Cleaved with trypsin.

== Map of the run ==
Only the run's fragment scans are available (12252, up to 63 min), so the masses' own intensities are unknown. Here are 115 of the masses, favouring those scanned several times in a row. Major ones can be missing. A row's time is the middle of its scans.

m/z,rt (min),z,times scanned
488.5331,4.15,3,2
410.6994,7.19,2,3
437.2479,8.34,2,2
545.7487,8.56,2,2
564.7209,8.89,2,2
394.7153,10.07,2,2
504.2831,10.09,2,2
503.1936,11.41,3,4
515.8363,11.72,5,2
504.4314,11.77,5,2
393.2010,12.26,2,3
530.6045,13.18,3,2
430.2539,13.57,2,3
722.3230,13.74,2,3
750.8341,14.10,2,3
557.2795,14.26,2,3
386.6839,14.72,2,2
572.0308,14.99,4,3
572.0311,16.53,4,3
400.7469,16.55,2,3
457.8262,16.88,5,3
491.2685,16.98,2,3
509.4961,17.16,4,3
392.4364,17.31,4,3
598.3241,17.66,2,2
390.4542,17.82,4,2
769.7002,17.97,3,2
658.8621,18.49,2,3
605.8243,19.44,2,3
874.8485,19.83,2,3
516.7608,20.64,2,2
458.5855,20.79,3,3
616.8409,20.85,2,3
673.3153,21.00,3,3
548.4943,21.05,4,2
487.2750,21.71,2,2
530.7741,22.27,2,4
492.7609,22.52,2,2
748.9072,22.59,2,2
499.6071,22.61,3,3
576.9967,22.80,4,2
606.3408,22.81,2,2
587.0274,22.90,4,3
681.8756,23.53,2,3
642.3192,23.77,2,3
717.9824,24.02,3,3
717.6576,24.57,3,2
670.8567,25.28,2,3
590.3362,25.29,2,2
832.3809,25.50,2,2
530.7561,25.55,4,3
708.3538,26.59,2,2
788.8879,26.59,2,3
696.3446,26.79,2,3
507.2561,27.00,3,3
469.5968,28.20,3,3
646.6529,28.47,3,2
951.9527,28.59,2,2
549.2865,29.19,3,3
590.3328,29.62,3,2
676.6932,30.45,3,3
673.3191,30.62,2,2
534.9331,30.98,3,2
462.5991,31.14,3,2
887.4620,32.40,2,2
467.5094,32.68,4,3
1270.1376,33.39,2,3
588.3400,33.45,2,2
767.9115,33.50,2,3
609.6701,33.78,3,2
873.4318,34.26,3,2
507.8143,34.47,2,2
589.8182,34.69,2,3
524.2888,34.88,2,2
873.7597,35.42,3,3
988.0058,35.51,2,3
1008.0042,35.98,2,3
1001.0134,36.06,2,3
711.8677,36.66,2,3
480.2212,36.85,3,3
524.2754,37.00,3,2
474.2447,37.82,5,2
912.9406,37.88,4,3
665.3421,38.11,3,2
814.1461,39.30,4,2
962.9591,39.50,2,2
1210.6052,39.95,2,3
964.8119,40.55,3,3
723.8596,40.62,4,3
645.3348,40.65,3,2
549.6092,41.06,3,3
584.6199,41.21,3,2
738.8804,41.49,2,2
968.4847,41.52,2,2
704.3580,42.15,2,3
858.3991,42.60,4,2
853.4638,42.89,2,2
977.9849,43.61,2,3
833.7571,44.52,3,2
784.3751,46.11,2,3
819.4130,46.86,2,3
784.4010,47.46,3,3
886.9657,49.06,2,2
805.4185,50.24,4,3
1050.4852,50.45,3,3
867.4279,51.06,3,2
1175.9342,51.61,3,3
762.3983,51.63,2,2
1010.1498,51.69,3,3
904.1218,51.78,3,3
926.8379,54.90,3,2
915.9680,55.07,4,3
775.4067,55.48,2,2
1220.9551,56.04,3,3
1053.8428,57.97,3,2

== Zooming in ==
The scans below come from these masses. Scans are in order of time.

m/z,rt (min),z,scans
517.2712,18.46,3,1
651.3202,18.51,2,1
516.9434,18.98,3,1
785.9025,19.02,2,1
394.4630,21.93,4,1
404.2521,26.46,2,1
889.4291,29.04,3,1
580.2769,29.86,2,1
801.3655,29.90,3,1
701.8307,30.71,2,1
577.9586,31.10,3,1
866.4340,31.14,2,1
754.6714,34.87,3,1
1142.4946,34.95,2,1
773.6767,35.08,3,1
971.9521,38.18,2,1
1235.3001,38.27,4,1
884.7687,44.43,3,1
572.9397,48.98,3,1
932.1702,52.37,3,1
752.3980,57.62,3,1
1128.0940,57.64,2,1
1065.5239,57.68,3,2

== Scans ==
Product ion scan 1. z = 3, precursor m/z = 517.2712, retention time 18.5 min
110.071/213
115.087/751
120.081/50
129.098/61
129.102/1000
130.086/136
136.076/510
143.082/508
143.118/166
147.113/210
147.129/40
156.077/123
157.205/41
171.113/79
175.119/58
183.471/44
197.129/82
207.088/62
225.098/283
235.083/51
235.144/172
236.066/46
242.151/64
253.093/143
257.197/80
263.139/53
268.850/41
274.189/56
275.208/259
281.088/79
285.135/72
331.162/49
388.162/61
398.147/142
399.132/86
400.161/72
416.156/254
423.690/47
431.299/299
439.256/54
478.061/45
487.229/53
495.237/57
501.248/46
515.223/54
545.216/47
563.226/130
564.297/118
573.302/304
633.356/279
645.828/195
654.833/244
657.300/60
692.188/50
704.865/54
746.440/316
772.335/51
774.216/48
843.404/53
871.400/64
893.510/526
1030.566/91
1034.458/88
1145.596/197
Best candidate: AAVYN(+0.98)HFISDGVKK
P(correct): 0.98
Identified fragments:
129.102: y1-H2O
115.087: a2
893.510: y8
136.076: imm(Y)
143.082: b2
746.440: y7
573.302: y10(2+)
431.299: y4
225.098: internal-N(+0.98)H-CO
633.356: y6
275.208: y2
416.156: internal-YN(+0.98)H
654.833: y11(2+)
110.071: imm(H)
147.113: y1
1145.596: y10
645.828: y11-H2O(2+)
235.144: internal-VY-CO
143.118: internal-AV-CO
253.093: internal-N(+0.98)H
130.086: y1-NH3
563.226: internal-YN(+0.98)HF
564.297: y10-H2O(2+)
1030.566: y9
257.197: y2-H2O
171.113: internal-AV
400.161: internal-N(+0.98)HF
285.135: internal-HF
242.151: b3
657.300: b6
515.223: internal-VYN(+0.98)H
263.139: internal-VY
120.081: imm(F)

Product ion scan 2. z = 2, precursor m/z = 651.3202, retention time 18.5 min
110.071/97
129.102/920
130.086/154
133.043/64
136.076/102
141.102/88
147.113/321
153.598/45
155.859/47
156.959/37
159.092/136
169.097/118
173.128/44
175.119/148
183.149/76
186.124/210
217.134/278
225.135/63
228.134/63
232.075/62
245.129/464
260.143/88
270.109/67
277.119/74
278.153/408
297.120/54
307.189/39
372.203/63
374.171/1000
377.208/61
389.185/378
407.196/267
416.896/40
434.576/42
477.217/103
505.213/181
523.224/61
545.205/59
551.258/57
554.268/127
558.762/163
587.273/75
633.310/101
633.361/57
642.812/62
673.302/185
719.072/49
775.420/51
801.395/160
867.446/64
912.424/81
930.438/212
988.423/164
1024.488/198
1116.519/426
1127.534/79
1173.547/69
Best candidate: GKWEKPFEMK with a sodium ion in place of a proton (+21.982 Da) (unlocalised)
P(correct): 0.90
Identified fragments:
374.171: internal-PFE
129.102: y1-H2O
245.129: internal-PF
1116.519: y8
278.153: y2
389.185: y3-H2O
147.113: y1
217.134: internal-PF-CO
407.196: y3
930.438: y7
186.124: b2
1024.488: b8
505.213: b4-H2O
558.762: y8(2+)
130.086: y1-NH3
159.092: imm(W)
554.268: y4
169.097: b2-NH3
633.310: b5-H2O
260.143: y2-H2O
912.424: y7-H2O
277.119: internal-FE
372.203: b3
642.812: precursor-NH3(2+)
523.224: b4

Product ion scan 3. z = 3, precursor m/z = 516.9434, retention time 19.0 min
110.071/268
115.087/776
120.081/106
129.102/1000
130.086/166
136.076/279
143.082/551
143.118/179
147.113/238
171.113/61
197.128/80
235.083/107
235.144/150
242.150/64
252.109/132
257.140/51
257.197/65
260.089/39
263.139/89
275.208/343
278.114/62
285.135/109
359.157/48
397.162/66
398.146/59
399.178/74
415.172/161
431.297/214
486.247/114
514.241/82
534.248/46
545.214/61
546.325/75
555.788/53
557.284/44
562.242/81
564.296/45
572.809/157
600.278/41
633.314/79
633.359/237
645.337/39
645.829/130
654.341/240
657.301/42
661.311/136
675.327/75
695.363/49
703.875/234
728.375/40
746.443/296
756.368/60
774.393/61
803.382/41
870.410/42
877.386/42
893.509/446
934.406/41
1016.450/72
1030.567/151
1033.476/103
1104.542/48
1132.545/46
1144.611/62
Relative to scan 1, the neutral mass is about 0.98 Da lighter. The peaks in common include scan 1's b3, y1, y2, y4, y6, y7, y8 and y9. Moved by the same mass, divided by the ion's charge: scan 1's y10 to 1144.611, y10(2+) to 572.809, y11(2+) to 654.341.
Best candidate: AAVYNHFISDGVKK
P(correct): 0.99
Identified fragments:
129.102: y1-H2O
115.087: a2
143.082: b2
893.509: y8
275.208: y2
746.443: y7
136.076: imm(Y)
110.071: imm(H)
654.341: y11(2+)
147.113: y1
633.359: y6
703.875: y12(2+)
431.297: y4
143.118: internal-AV-CO
130.086: y1-NH3
415.172: internal-YNH
572.809: y10(2+)
1030.567: y9
235.144: internal-VY-CO
252.109: internal-NH
645.829: y11-NH3(2+)
285.135: internal-HF
120.081: imm(F)
263.139: internal-VY
514.241: internal-VYNH
562.242: internal-YNHF
546.325: y5
399.178: internal-NHF
257.197: y2-H2O
242.150: b3
1144.611: y10
278.114: internal-YN
171.113: internal-AV
257.140: internal-HF-CO
695.363: y12-NH3(2+)
359.157: internal-SDGV
564.296: y10-NH3(2+)
803.382: b7
645.337: y11-H2O(2+)
260.089: internal-SDG

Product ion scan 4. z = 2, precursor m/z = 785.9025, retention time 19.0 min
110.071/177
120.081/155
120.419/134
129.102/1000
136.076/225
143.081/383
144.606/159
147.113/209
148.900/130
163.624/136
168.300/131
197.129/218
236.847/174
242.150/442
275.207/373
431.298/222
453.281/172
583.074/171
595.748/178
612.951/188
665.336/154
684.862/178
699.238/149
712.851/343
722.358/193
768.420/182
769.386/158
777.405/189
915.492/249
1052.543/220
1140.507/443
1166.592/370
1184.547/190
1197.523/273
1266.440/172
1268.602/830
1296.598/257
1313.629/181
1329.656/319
Relative to scan 3, this peptide measures about 21.98 Da heavier. Recurring here: scan 3's b2, b3, y1, y2 and y4. Moved by the same mass, divided by the ion's charge: scan 3's y7 to 768.420, y8 to 915.492, y9 to 1052.543, y10 to 1166.592, y11(2+) to 665.336.
Best candidate: AAVYNHFISDGVKK + a sodium ion in place of a proton (+21.982 Da) (site open)
P(correct): 0.90
Identified fragments:
129.102: y1-H2O
1268.602: a12
1140.507: b10
242.150: b3
143.081: b2
275.207: y2
1166.592: y10
712.851: b13(2+)
1329.656: y11
1197.523: b11
1296.598: b12
915.492: y8
136.076: imm(Y)
431.298: y4
1052.543: y9
147.113: y1
768.420: y7
110.071: imm(H)
120.081: imm(F)
665.336: y11(2+)

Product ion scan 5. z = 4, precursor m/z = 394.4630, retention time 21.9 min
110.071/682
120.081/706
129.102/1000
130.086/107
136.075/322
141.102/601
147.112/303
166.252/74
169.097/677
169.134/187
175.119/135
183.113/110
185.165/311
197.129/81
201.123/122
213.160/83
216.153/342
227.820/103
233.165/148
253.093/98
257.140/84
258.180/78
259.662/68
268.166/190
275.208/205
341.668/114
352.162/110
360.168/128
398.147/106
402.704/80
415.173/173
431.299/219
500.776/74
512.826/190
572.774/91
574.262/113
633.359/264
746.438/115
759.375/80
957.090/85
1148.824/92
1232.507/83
Against scan 3, the neutral mass is about 26.01 Da heavier. Shared peaks include scan 3's y1, y2, y4, y6 and y7. Shifted by that mass: scan 3's b2 to 169.097, b3 to 268.166.
Best candidate: (+26.02)-AAVYNHFISDGVKK
P(correct): 0.85
Identified fragments:
129.102: y1-H2O
120.081: imm(F)
110.071: imm(H)
169.097: b2
141.102: a2
216.153: y4(2+)
136.075: imm(Y)
147.112: y1
633.359: y6
431.299: y4
275.208: y2
268.166: b3
415.173: internal-YNH
201.123: internal-IS
746.438: y7
341.668: b6(2+)
183.113: internal-IS-H2O
130.086: y1-NH3
572.774: b10(2+)
258.180: y2-NH3

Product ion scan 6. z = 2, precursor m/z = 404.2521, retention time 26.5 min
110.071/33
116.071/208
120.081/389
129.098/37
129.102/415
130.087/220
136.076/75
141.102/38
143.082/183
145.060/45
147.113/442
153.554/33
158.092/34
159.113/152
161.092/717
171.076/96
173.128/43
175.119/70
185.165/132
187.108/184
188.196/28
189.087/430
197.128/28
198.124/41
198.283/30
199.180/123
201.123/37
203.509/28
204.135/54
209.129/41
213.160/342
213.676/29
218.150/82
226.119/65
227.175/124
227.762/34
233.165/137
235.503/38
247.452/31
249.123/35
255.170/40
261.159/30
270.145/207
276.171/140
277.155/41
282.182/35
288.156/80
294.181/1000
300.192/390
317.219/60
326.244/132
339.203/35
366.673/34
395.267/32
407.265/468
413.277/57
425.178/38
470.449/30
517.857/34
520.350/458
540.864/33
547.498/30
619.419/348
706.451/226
Best candidate: TSVIIFK
P(correct): 0.99
Identified fragments:
294.181: y2
161.092: a2
407.265: y3
520.350: y4
147.113: y1
189.087: b2
129.102: y1-H2O
300.192: internal-SVI
120.081: imm(F)
619.419: y5
213.160: internal-VI
706.451: y6
130.087: y1-NH3
270.145: b3-H2O
187.108: internal-SV
159.113: internal-SV-CO
276.171: y2-H2O
233.165: internal-IF-CO
185.165: internal-VI-CO
326.244: internal-VII
227.175: internal-II
199.180: internal-II-CO
171.076: b2-H2O
288.156: b3
413.277: internal-SVII
277.155: y2-NH3
282.182: internal-SVI-H2O
261.159: internal-IF

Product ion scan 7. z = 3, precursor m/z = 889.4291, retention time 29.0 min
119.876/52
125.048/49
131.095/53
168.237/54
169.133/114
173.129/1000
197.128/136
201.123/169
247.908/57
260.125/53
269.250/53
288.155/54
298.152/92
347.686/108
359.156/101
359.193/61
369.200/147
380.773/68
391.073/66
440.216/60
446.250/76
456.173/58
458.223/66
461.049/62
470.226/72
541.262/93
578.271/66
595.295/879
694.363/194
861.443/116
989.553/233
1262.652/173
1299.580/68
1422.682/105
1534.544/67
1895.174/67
Best candidate: TVSAEAVESQELC(+57.02)GSEVPVVPEHGR
P(correct): 0.90
Identified fragments:
173.129: a2
595.295: y5
989.553: y9
694.363: y6
1262.652: y12
201.123: b2
369.200: y3
197.128: internal-VP
169.133: internal-VP-CO
347.686: y6(2+)
1422.682: y13
359.156: internal-SAEA
541.262: b6-H2O
298.152: y5(2+)
470.226: b5-H2O
578.271: y5-NH3
458.223: internal-SQEL
359.193: b4
288.155: b3

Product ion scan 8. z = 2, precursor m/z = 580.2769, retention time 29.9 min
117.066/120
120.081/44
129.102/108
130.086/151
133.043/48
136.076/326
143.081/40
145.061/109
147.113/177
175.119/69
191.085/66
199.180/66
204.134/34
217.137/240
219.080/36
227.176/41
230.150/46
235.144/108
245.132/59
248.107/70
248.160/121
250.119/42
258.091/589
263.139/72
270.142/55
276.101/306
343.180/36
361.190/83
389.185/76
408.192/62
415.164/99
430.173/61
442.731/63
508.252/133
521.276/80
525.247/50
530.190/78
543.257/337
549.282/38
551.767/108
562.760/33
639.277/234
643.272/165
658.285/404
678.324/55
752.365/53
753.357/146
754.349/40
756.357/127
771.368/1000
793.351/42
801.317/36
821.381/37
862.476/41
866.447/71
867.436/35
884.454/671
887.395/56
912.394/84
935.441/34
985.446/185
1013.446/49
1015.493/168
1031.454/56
Best candidate: GSMILDIC(+57.02)TK with a sodium ion in place of a proton (+21.982 Da); the site is not settled
P(correct): 0.90
Identified fragments:
771.368: y6
884.454: y7
258.091: b3-H2O
658.285: y5
543.257: y9-NH3(2+)
276.101: b3
217.137: internal-MI-CO
639.277: b6
985.446: a9
147.113: y1
1015.493: y8
130.086: y1-NH3
753.357: y6-H2O
508.252: y8(2+)
248.160: y2
117.066: a2
145.061: b2
129.102: y1-H2O
551.767: y9(2+)
912.394: b8
361.190: a4
521.276: y4
389.185: b4
866.447: y7-H2O
248.107: a3
199.180: internal-IL-CO
191.085: internal-SM-CO
442.731: y7(2+)
408.192: y3
245.132: internal-MI
752.365: b7
1013.446: b9
133.043: imm(C(cam))
230.150: y2-H2O
227.176: internal-IL
754.349: y6-NH3
219.080: internal-SM

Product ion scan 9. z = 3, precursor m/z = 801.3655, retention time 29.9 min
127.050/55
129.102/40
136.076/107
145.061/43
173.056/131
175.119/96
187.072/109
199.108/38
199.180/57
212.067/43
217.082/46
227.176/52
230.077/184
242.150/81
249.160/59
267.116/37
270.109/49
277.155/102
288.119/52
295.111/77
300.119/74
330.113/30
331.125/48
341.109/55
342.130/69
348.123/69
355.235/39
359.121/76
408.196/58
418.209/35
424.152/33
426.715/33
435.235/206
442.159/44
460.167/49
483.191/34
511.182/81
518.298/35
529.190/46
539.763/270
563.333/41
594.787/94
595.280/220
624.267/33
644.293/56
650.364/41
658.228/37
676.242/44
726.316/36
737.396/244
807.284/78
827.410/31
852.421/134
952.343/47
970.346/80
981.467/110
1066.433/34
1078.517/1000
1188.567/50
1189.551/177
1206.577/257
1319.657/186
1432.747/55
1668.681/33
Best candidate: N(+0.98)GGETSEMYLIQPEDSSKPYR
P(correct): 0.99
Identified fragments:
1078.517: y9
539.763: y9(2+)
1206.577: y10
737.396: y6
595.280: y10-NH3(2+)
435.235: y3
1319.657: y11
230.077: b3
1189.551: y10-NH3
852.421: y7
173.056: b2
981.467: y8
187.072: internal-GE
136.076: imm(Y)
277.155: internal-YL
175.119: y1
594.787: y10-H2O(2+)
242.150: internal-IQ
970.346: b9
807.284: b8
295.111: internal-MY
359.121: b4
348.123: internal-SEM
342.130: internal-PED
249.160: internal-YL-CO
408.196: internal-MYL
199.180: internal-LI-CO
644.293: internal-PEDSSK
1432.747: y12
341.109: b4-H2O
288.119: internal-GET
227.176: internal-LI
1188.567: y10-H2O
460.167: b5
270.109: internal-GET-H2O
331.125: a4
952.343: b9-H2O
217.082: internal-SE
529.190: b6-H2O
442.159: b5-H2O
676.242: b7
145.061: a2
212.067: b3-H2O
650.364: y5
563.333: y4
355.235: internal-LIQ
267.116: internal-MY-CO
658.228: b7-H2O
418.209: y3-NH3
518.298: internal-YLIQ
426.715: y7(2+)
424.152: internal-EMY
330.113: internal-SEM-H2O

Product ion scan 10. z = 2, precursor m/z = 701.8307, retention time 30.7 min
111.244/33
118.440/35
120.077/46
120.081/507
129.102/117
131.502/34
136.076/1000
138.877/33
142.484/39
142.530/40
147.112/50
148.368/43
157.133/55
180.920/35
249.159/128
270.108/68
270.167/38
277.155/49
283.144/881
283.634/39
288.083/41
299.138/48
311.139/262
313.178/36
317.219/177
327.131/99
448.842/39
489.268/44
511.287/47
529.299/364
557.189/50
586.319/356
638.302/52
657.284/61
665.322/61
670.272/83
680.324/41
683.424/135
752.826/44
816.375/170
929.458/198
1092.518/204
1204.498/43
Best candidate: FYYIDDPD(+57.02)GLK
P(correct): 0.35
Other possibilities: FYYIDD(+57.02)PDGLK, probability 0.20; FYYID(+57.02)DPDGLK, probability 0.20
The fragments leave the site open.
Identified fragments (best match):
136.076: imm(Y)
283.144: a2
120.081: imm(F)
586.319: y5
311.139: b2
1092.518: y9
929.458: y8
317.219: y3
816.375: y7
249.159: internal-YI-CO
129.102: y1-H2O
327.131: internal-YY
270.108: internal-PD(+57.02)
147.112: y1
277.155: internal-YI
299.138: internal-YY-CO
489.268: y4

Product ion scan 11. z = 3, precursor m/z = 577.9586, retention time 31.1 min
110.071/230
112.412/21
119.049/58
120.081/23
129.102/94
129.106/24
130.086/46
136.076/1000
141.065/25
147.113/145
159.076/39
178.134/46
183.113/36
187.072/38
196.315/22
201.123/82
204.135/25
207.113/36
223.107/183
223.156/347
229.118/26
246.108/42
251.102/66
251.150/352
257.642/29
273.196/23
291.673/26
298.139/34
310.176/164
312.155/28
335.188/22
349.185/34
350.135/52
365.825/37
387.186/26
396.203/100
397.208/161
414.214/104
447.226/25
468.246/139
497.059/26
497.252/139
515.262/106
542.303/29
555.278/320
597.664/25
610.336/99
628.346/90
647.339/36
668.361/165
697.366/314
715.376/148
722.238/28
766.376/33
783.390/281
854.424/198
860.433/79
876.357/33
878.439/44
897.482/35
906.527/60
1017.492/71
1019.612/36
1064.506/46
Best candidate: HIYTLSYADLSASYK
P(correct): 0.99
Identified fragments:
136.076: imm(Y)
251.150: b2
223.156: a2
555.278: y5
697.366: b6-H2O
783.390: y7
110.071: imm(H)
854.424: y8
223.107: internal-SY-CO
668.361: y6
310.176: y2
397.208: y3
715.376: b6
147.113: y1
497.252: b4-H2O
468.246: y4
515.262: b4
414.214: b3
396.203: b3-H2O
610.336: b5-H2O
129.102: y1-H2O
628.346: b5
201.123: internal-LS
860.433: b7-H2O
1017.492: y9
251.102: internal-SY
350.135: internal-YAD
130.086: y1-NH3
1064.506: b9
878.439: b7
246.108: internal-SAS
159.076: internal-SA
187.072: internal-AD
183.113: internal-LS-H2O
349.185: b6-H2O(2+)
229.118: internal-DL
387.186: internal-ADLS
141.065: internal-SA-H2O

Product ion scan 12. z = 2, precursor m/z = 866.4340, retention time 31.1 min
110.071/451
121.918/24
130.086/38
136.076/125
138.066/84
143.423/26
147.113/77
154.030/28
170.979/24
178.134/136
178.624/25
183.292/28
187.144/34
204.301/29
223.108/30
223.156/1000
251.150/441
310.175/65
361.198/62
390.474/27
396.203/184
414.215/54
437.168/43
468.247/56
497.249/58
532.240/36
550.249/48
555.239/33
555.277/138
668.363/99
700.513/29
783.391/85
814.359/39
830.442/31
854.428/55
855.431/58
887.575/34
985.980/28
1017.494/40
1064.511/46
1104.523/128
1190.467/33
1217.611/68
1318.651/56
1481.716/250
The same neutral mass as scan 11, at another charge and at about the same time. Recurring here: scan 11's y1, y2, y4, y5, y6, y7, y8 and y9.
Best candidate: HIYTLSYADLSASYK
P(correct): 0.99
Identified fragments:
223.156: a2
110.071: imm(H)
251.150: b2
1481.716: y13
396.203: b3-H2O
555.277: y5
1104.523: y10
136.076: imm(Y)
668.363: y6
783.391: y7
147.113: y1
1217.611: y11
310.175: y2
497.249: b4-H2O
855.431: y8 M+1
1318.651: y12
468.247: y4
854.428: y8
414.215: b3
1064.511: b9
437.168: internal-SYAD
1017.494: y9
130.086: y1-NH3

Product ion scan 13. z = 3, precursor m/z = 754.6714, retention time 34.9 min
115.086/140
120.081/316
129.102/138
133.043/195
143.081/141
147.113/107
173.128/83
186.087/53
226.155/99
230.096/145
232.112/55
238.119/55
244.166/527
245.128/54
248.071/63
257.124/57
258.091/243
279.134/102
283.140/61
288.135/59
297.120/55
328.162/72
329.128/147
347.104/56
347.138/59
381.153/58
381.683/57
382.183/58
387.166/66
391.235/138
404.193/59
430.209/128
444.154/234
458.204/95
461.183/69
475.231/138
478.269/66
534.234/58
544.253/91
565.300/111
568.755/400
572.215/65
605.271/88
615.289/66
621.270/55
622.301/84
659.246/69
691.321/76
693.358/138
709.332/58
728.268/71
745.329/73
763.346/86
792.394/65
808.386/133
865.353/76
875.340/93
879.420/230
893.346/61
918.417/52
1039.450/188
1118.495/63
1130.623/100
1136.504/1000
Best candidate: AAANFFSASC(+57.02)VPC(+57.02)ADQSSFPK
P(correct): 0.99
Identified fragments:
1136.504: y10
244.166: y2
568.755: y10(2+)
120.081: imm(F)
258.091: internal-PC(+57.02)
444.154: internal-PC(+57.02)AD
879.420: y8
133.043: imm(C(cam))
1039.450: y9
329.128: internal-PC(+57.02)A
230.096: internal-PC(+57.02)-CO
143.081: b2
115.086: a2
129.102: y1-H2O
693.358: y6
475.231: b5
391.235: y3
808.386: y7
565.300: y5
147.113: y1
226.155: y2-H2O
458.204: b5-NH3
605.271: b6-NH3
763.346: b8-NH3
622.301: b6
691.321: b7-H2O
328.162: b4
659.246: internal-PC(+57.02)ADQS
478.269: y4
572.215: internal-PC(+57.02)ADQ
1118.495: y10-H2O
248.071: internal-SC(+57.02)
404.193: internal-AANF
347.138: internal-SC(+57.02)V
709.332: b7
257.124: internal-AAN
347.104: internal-C(+57.02)AD
245.128: internal-FP
186.087: internal-AN

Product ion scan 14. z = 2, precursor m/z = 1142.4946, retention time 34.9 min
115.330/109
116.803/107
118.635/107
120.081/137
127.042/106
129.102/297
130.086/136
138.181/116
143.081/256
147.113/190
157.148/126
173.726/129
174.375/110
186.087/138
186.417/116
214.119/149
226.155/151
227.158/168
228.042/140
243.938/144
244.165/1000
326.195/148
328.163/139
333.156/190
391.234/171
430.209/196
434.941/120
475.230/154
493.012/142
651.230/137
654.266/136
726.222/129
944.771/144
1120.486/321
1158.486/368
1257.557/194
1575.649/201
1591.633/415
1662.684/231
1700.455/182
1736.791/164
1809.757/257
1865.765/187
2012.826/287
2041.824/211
Against scan 13, this peptide measures about 21.98 Da heavier. Shared peaks include scan 13's b2, b4, b5, y1, y2 and y3. Moved by the same mass: scan 13's y10 to 1158.486.
Best candidate: AAANFFSASC(+57.02)VPC(+57.02)ADQSSFPK and a sodium ion in place of a proton (+21.982 Da), position not fixed by the fragments
P(correct): 0.90
Identified fragments:
244.165: y2
1591.633: b15
1158.486: y10
129.102: y1-H2O
1809.757: y16
143.081: b2
1662.684: y15
1575.649: y14
1257.557: y11
147.113: y1
333.156: internal-ANF
391.234: y3
475.230: b5
226.155: y2-H2O
214.119: b3
328.163: b4
186.087: internal-AN
120.081: imm(F)
130.086: y1-NH3

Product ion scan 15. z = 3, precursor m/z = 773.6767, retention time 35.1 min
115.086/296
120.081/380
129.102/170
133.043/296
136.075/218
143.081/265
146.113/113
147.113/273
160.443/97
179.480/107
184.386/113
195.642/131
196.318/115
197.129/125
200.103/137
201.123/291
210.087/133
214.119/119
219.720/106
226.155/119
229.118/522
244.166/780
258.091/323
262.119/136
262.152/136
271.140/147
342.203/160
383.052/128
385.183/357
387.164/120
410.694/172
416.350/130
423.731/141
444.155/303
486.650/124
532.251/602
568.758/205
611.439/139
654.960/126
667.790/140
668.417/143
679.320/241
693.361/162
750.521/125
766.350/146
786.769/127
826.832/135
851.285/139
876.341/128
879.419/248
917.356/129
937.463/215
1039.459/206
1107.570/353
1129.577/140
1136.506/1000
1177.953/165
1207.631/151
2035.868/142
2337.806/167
Relative to scan 13, this peptide measures about 57.02 Da heavier. Recurring here: that scan's y1, y2, y6, y8, y9, y10 and y10(2+). Shifted by that mass: scan 13's b2 to 200.103, b4 to 385.183, b5 to 532.251, b6 to 679.320, b7 to 766.350.
Best candidate: (+57.02)-AAANFFSASC(+57.02)VPC(+57.02)ADQSSFPK
P(correct): 0.75
Identified fragments:
1136.506: y10
244.166: y2
532.251: b5
120.081: imm(F)
385.183: b4
444.155: internal-PC(+57.02)AD
133.043: imm(C(cam))
147.113: y1
879.419: y8
679.320: b6
1039.459: y9
568.758: y10(2+)
129.102: y1-H2O
693.361: y6
271.140: b3
766.350: b7
200.103: b2
226.155: y2-H2O

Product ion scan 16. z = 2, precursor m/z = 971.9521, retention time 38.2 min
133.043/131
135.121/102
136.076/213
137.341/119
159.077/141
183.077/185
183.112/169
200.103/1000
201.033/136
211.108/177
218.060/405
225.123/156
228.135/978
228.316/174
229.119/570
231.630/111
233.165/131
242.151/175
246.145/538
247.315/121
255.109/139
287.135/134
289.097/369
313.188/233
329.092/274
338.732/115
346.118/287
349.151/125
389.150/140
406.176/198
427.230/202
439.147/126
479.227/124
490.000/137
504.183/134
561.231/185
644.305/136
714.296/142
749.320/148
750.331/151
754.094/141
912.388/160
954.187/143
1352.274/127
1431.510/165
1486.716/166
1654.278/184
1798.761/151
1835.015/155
Best candidate: AQLNSFLQEYGTQGC(+57.02)QV
P(correct): 0.90
Identified fragments:
200.103: b2
228.135: y2-H2O
229.119: y2-NH3
246.145: y2
346.118: internal-QGC(+57.02)
313.188: b3
136.076: imm(Y)
427.230: b4
406.176: y3
183.077: b2-NH3
912.388: y8
749.320: y7
389.150: y3-NH3
644.305: b6-NH3
287.135: internal-GTQ
133.043: imm(C(cam))
349.151: internal-NSF

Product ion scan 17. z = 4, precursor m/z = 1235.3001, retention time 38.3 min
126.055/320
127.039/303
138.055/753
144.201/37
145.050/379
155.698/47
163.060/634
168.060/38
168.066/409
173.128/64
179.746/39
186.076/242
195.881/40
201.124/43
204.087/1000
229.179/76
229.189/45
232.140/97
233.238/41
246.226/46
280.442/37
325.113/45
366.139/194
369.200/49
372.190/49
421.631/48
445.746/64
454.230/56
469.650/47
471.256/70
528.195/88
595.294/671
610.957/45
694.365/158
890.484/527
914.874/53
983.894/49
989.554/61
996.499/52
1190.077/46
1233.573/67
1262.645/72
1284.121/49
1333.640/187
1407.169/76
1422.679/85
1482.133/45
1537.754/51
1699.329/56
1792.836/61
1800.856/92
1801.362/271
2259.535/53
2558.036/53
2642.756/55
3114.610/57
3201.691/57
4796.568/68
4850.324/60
Best candidate: SLGNVN(+1540.53)FTVSAEAVESQELC(+57.02)GSEVPVVPEHGR
P(correct): 0.90
Identified fragments:
204.087: oxonium HexNAc
138.055: oxonium HexNAc fragment
595.294: y5
890.484: y8
168.066: oxonium HexNAc-2H2O
1801.362: Y1(2+) M+1
186.076: oxonium HexNAc-H2O
366.139: oxonium HexHexNAc
1333.640: y25(2+)
694.365: y6
232.140: y2
1800.856: Y1(2+)
528.195: oxonium Hex2HexNAc
1422.679: y13
1407.169: y26(2+)
1262.645: y12
471.256: b5
1233.573: y23(2+)
173.128: a2
445.746: y8(2+)
989.554: y9
1699.329: Y0(2+)
454.230: b5-NH3
369.200: y3
372.190: b4
1190.077: y22(2+)
201.124: b2

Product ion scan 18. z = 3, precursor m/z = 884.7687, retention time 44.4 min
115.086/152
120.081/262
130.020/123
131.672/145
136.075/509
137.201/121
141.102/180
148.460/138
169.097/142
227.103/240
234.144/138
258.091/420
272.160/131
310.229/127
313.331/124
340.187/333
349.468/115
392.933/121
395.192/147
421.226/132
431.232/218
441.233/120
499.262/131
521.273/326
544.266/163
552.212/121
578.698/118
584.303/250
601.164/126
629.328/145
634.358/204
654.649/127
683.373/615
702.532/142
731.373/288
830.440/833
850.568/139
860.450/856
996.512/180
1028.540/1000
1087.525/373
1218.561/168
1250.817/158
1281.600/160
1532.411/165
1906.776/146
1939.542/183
Best candidate: VPAGSTAVFPC(+57.02)MVSGYPAPEITWSK
P(correct): 0.90
Identified fragments:
1028.540: y9
860.450: y7
830.440: b9
683.373: b8
136.075: imm(Y)
258.091: internal-PC(+57.02)
1087.525: b11
340.187: internal-PEI
521.273: y4
120.081: imm(F)
584.303: b7
227.103: internal-PE
634.358: y5
141.102: internal-PA-CO
1218.561: b12
395.192: internal-PAPE
169.097: internal-PA
234.144: y2
272.160: internal-TAV
441.233: internal-PEIT

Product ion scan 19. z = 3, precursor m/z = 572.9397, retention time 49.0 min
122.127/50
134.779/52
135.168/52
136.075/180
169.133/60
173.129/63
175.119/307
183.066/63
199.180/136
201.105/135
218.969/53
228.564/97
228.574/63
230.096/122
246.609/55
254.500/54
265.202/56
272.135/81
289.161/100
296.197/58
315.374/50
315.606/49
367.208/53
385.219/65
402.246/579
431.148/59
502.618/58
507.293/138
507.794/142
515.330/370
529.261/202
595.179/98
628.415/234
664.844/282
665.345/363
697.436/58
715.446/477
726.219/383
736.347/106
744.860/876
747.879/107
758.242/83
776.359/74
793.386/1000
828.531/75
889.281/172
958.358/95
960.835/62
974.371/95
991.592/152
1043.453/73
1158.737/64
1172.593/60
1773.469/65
Best candidate: MPC(+57.02)AEDYLSLILNR and a sodium ion in place of a proton (+21.982 Da), position not fixed by the fragments
P(correct): 0.90
Identified fragments:
793.386: y13(2+)
744.860: y12(2+)
402.246: y3
715.446: y6
726.219: b6
515.330: y4
665.345: y11(2+) M+1
175.119: y1
664.844: y11(2+)
628.415: y5
529.261: y13(3+)
136.075: imm(Y)
889.281: b7
991.592: y8
201.105: a2
736.347: y12-NH3(2+)
289.161: y2
595.179: internal-PC(+57.02)AE(+21.98)D
758.242: internal-PC(+57.02)AE(+21.98)DY
272.135: y2-NH3
828.531: y7
385.219: y3-NH3
697.436: y6-H2O

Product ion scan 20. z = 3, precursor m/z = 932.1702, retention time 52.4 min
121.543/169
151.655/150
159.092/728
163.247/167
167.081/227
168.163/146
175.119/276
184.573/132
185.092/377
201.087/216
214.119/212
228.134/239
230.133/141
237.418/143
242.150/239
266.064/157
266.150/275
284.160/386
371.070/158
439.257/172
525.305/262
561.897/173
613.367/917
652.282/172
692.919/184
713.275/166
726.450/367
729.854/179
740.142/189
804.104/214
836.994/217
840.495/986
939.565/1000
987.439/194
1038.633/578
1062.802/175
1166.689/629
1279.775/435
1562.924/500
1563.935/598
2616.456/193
Best candidate: ETWTTSVAEVQPSVLQVVNLPLVER
P(correct): 0.90
Identified fragments:
939.565: y8
840.495: y7
613.367: y5
159.092: imm(W)
1166.689: y10
1563.935: y14 M+1
1038.633: y9
1562.924: y14
1279.775: y11
284.160: internal-PSV
185.092: internal-PS
726.450: y6
175.119: y1
266.150: internal-PSV-H2O
525.305: internal-PSVLQ
228.134: internal-VQ
242.150: internal-LQ
167.081: internal-PS-H2O
836.994: y15-H2O(2+)
201.087: internal-AE
214.119: internal-VN
987.439: b9-H2O
439.257: internal-PLVE

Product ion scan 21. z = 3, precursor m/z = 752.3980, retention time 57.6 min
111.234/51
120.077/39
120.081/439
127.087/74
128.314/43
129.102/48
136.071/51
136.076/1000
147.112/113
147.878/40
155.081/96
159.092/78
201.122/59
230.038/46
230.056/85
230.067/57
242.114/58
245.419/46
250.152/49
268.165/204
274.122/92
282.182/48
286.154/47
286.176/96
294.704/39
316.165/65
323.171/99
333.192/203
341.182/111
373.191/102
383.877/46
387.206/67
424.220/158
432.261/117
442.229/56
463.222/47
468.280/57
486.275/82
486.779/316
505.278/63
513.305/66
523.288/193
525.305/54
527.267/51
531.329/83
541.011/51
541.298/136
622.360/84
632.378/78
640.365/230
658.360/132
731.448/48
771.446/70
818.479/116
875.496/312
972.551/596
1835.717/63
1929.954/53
Best candidate: ATLVC(+57.02)LISDFYPGSVTVVWK
P(correct): 0.99
Identified fragments:
136.076: imm(Y)
972.551: y9
120.081: imm(F)
486.779: y9(2+)
875.496: y8
268.165: b3-H2O
333.192: y2
541.298: internal-PGSVTV
658.360: b6
432.261: y3
818.479: y7
147.112: y1
341.182: internal-PGSV
373.191: internal-LVC(+57.02)
155.081: b2-H2O
286.176: b3
274.122: internal-C(+57.02)L
531.329: y4
486.275: internal-LVC(+57.02)L
632.378: y5
159.092: imm(W)
771.446: b7
387.206: internal-C(+57.02)LI
316.165: y2-NH3
201.122: internal-IS
242.114: internal-PGS
442.229: internal-PGSVT
527.267: b5-H2O
731.448: y6
129.102: y1-H2O
286.154: internal-VW
463.222: internal-ISDF

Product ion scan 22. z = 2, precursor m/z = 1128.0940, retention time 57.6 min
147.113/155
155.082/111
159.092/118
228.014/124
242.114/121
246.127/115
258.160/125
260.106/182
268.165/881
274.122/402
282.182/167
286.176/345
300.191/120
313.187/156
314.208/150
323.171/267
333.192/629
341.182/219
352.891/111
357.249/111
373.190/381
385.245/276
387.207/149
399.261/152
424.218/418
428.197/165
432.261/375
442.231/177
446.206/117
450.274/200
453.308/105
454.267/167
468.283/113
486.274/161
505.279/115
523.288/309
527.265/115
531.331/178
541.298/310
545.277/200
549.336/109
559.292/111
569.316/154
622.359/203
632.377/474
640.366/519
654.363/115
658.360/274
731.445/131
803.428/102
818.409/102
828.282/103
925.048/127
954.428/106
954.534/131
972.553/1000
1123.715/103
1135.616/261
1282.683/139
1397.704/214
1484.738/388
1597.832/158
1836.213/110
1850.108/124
Same neutral mass as scan 21, in a different charge state and at about the same time. Recurring here: that scan's b6, y1, y2, y3, y4, y5, y6 and y9.
Best candidate: ATLVC(+57.02)LISDFYPGSVTVVWK
P(correct): 0.99
Identified fragments:
972.553: y9
268.165: b3-H2O
333.192: y2
632.377: y5
274.122: internal-C(+57.02)L
1484.738: y13
373.190: internal-LVC(+57.02)
432.261: y3
286.176: b3
541.298: internal-PGSVTV
385.245: b4
658.360: b6
1135.616: y10
341.182: internal-PGSV
1397.704: y12
545.277: b5
260.106: internal-VC(+57.02)
531.331: y4
442.231: internal-PGSVT
282.182: internal-VTV-H2O
486.274: internal-LVC(+57.02)L
1597.832: y14
147.113: y1
399.261: internal-VTVV
314.208: internal-TLV
387.207: internal-C(+57.02)LI
1282.683: y11
954.534: y9-H2O
731.445: y6
242.114: internal-PGS
300.191: internal-VTV
159.092: imm(W)
246.127: internal-C(+57.02)L-CO
527.265: b5-H2O
357.249: a4
155.082: b2-H2O

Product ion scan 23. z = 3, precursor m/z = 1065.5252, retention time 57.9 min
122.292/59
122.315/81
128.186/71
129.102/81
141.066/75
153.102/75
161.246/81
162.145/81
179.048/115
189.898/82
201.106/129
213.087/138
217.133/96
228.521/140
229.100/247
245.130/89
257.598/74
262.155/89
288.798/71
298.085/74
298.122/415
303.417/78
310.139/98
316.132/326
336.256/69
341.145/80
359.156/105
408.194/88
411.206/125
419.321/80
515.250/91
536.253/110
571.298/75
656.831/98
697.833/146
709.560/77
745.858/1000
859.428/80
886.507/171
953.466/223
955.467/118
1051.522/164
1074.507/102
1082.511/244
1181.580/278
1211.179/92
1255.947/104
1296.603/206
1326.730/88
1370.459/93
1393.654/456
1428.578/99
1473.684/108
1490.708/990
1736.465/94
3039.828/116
Best candidate: GTEAVGSTFLEAIPMSLPPDVEFNRPFLC(+57.02)
P(correct): 0.90
Identified fragments:
745.858: y12(2+)
1490.708: y12
1393.654: y11
298.122: internal-PMS-H2O
316.132: internal-PMS
1181.580: y9
229.100: internal-PM
1082.511: y8
953.466: y7
1296.603: y10
213.087: internal-PD
201.106: internal-PM-CO
179.048: y1
536.253: y4
1473.684: y12-NH3
359.156: b4
1074.507: b11-H2O
310.139: internal-PPD
217.133: internal-PF-CO
515.250: b6
245.130: internal-PF
341.145: b4-H2O
141.066: b2-H2O

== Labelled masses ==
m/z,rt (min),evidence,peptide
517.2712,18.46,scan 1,AAVYN(+0.98)HFISDGVKK
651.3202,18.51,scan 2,"GKWEKPFEMK, carrying a sodium ion in place of a proton (+21.982 Da) at an undetermined site"
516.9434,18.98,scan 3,AAVYNHFISDGVKK
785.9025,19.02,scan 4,"AAVYNHFISDGVKK plus a sodium ion in place of a proton (+21.982 Da), site not determined"
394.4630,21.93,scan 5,(+26.02)-AAVYNHFISDGVKK
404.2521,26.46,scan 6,TSVIIFK
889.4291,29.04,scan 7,TVSAEAVESQELC(+57.02)GSEVPVVPEHGR
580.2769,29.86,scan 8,"GSMILDIC(+57.02)TK and a sodium ion in place of a proton (+21.982 Da), position not fixed by the fragments"
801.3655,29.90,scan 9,N(+0.98)GGETSEMYLIQPEDSSKPYR
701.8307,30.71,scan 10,FYYIDDPD(+57.02)GLK (only a guess)
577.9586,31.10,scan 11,HIYTLSYADLSASYK
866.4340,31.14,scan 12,HIYTLSYADLSASYK
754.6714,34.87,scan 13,AAANFFSASC(+57.02)VPC(+57.02)ADQSSFPK
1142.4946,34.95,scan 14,"AAANFFSASC(+57.02)VPC(+57.02)ADQSSFPK, carrying a sodium ion in place of a proton (+21.982 Da) at an undetermined site"
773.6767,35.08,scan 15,(+57.02)-AAANFFSASC(+57.02)VPC(+57.02)ADQSSFPK (uncertain)
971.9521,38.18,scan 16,AQLNSFLQEYGTQGC(+57.02)QV
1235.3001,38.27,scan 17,SLGNVN(+1540.53)FTVSAEAVESQELC(+57.02)GSEVPVVPEHGR
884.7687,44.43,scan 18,VPAGSTAVFPC(+57.02)MVSGYPAPEITWSK
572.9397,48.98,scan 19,"MPC(+57.02)AEDYLSLILNR and a sodium ion in place of a proton (+21.982 Da), position not fixed by the fragments"
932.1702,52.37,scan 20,ETWTTSVAEVQPSVLQVVNLPLVER
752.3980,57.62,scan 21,ATLVC(+57.02)LISDFYPGSVTVVWK
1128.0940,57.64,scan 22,ATLVC(+57.02)LISDFYPGSVTVVWK
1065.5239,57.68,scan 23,GTEAVGSTFLEAIPMSLPPDVEFNRPFLC(+57.02)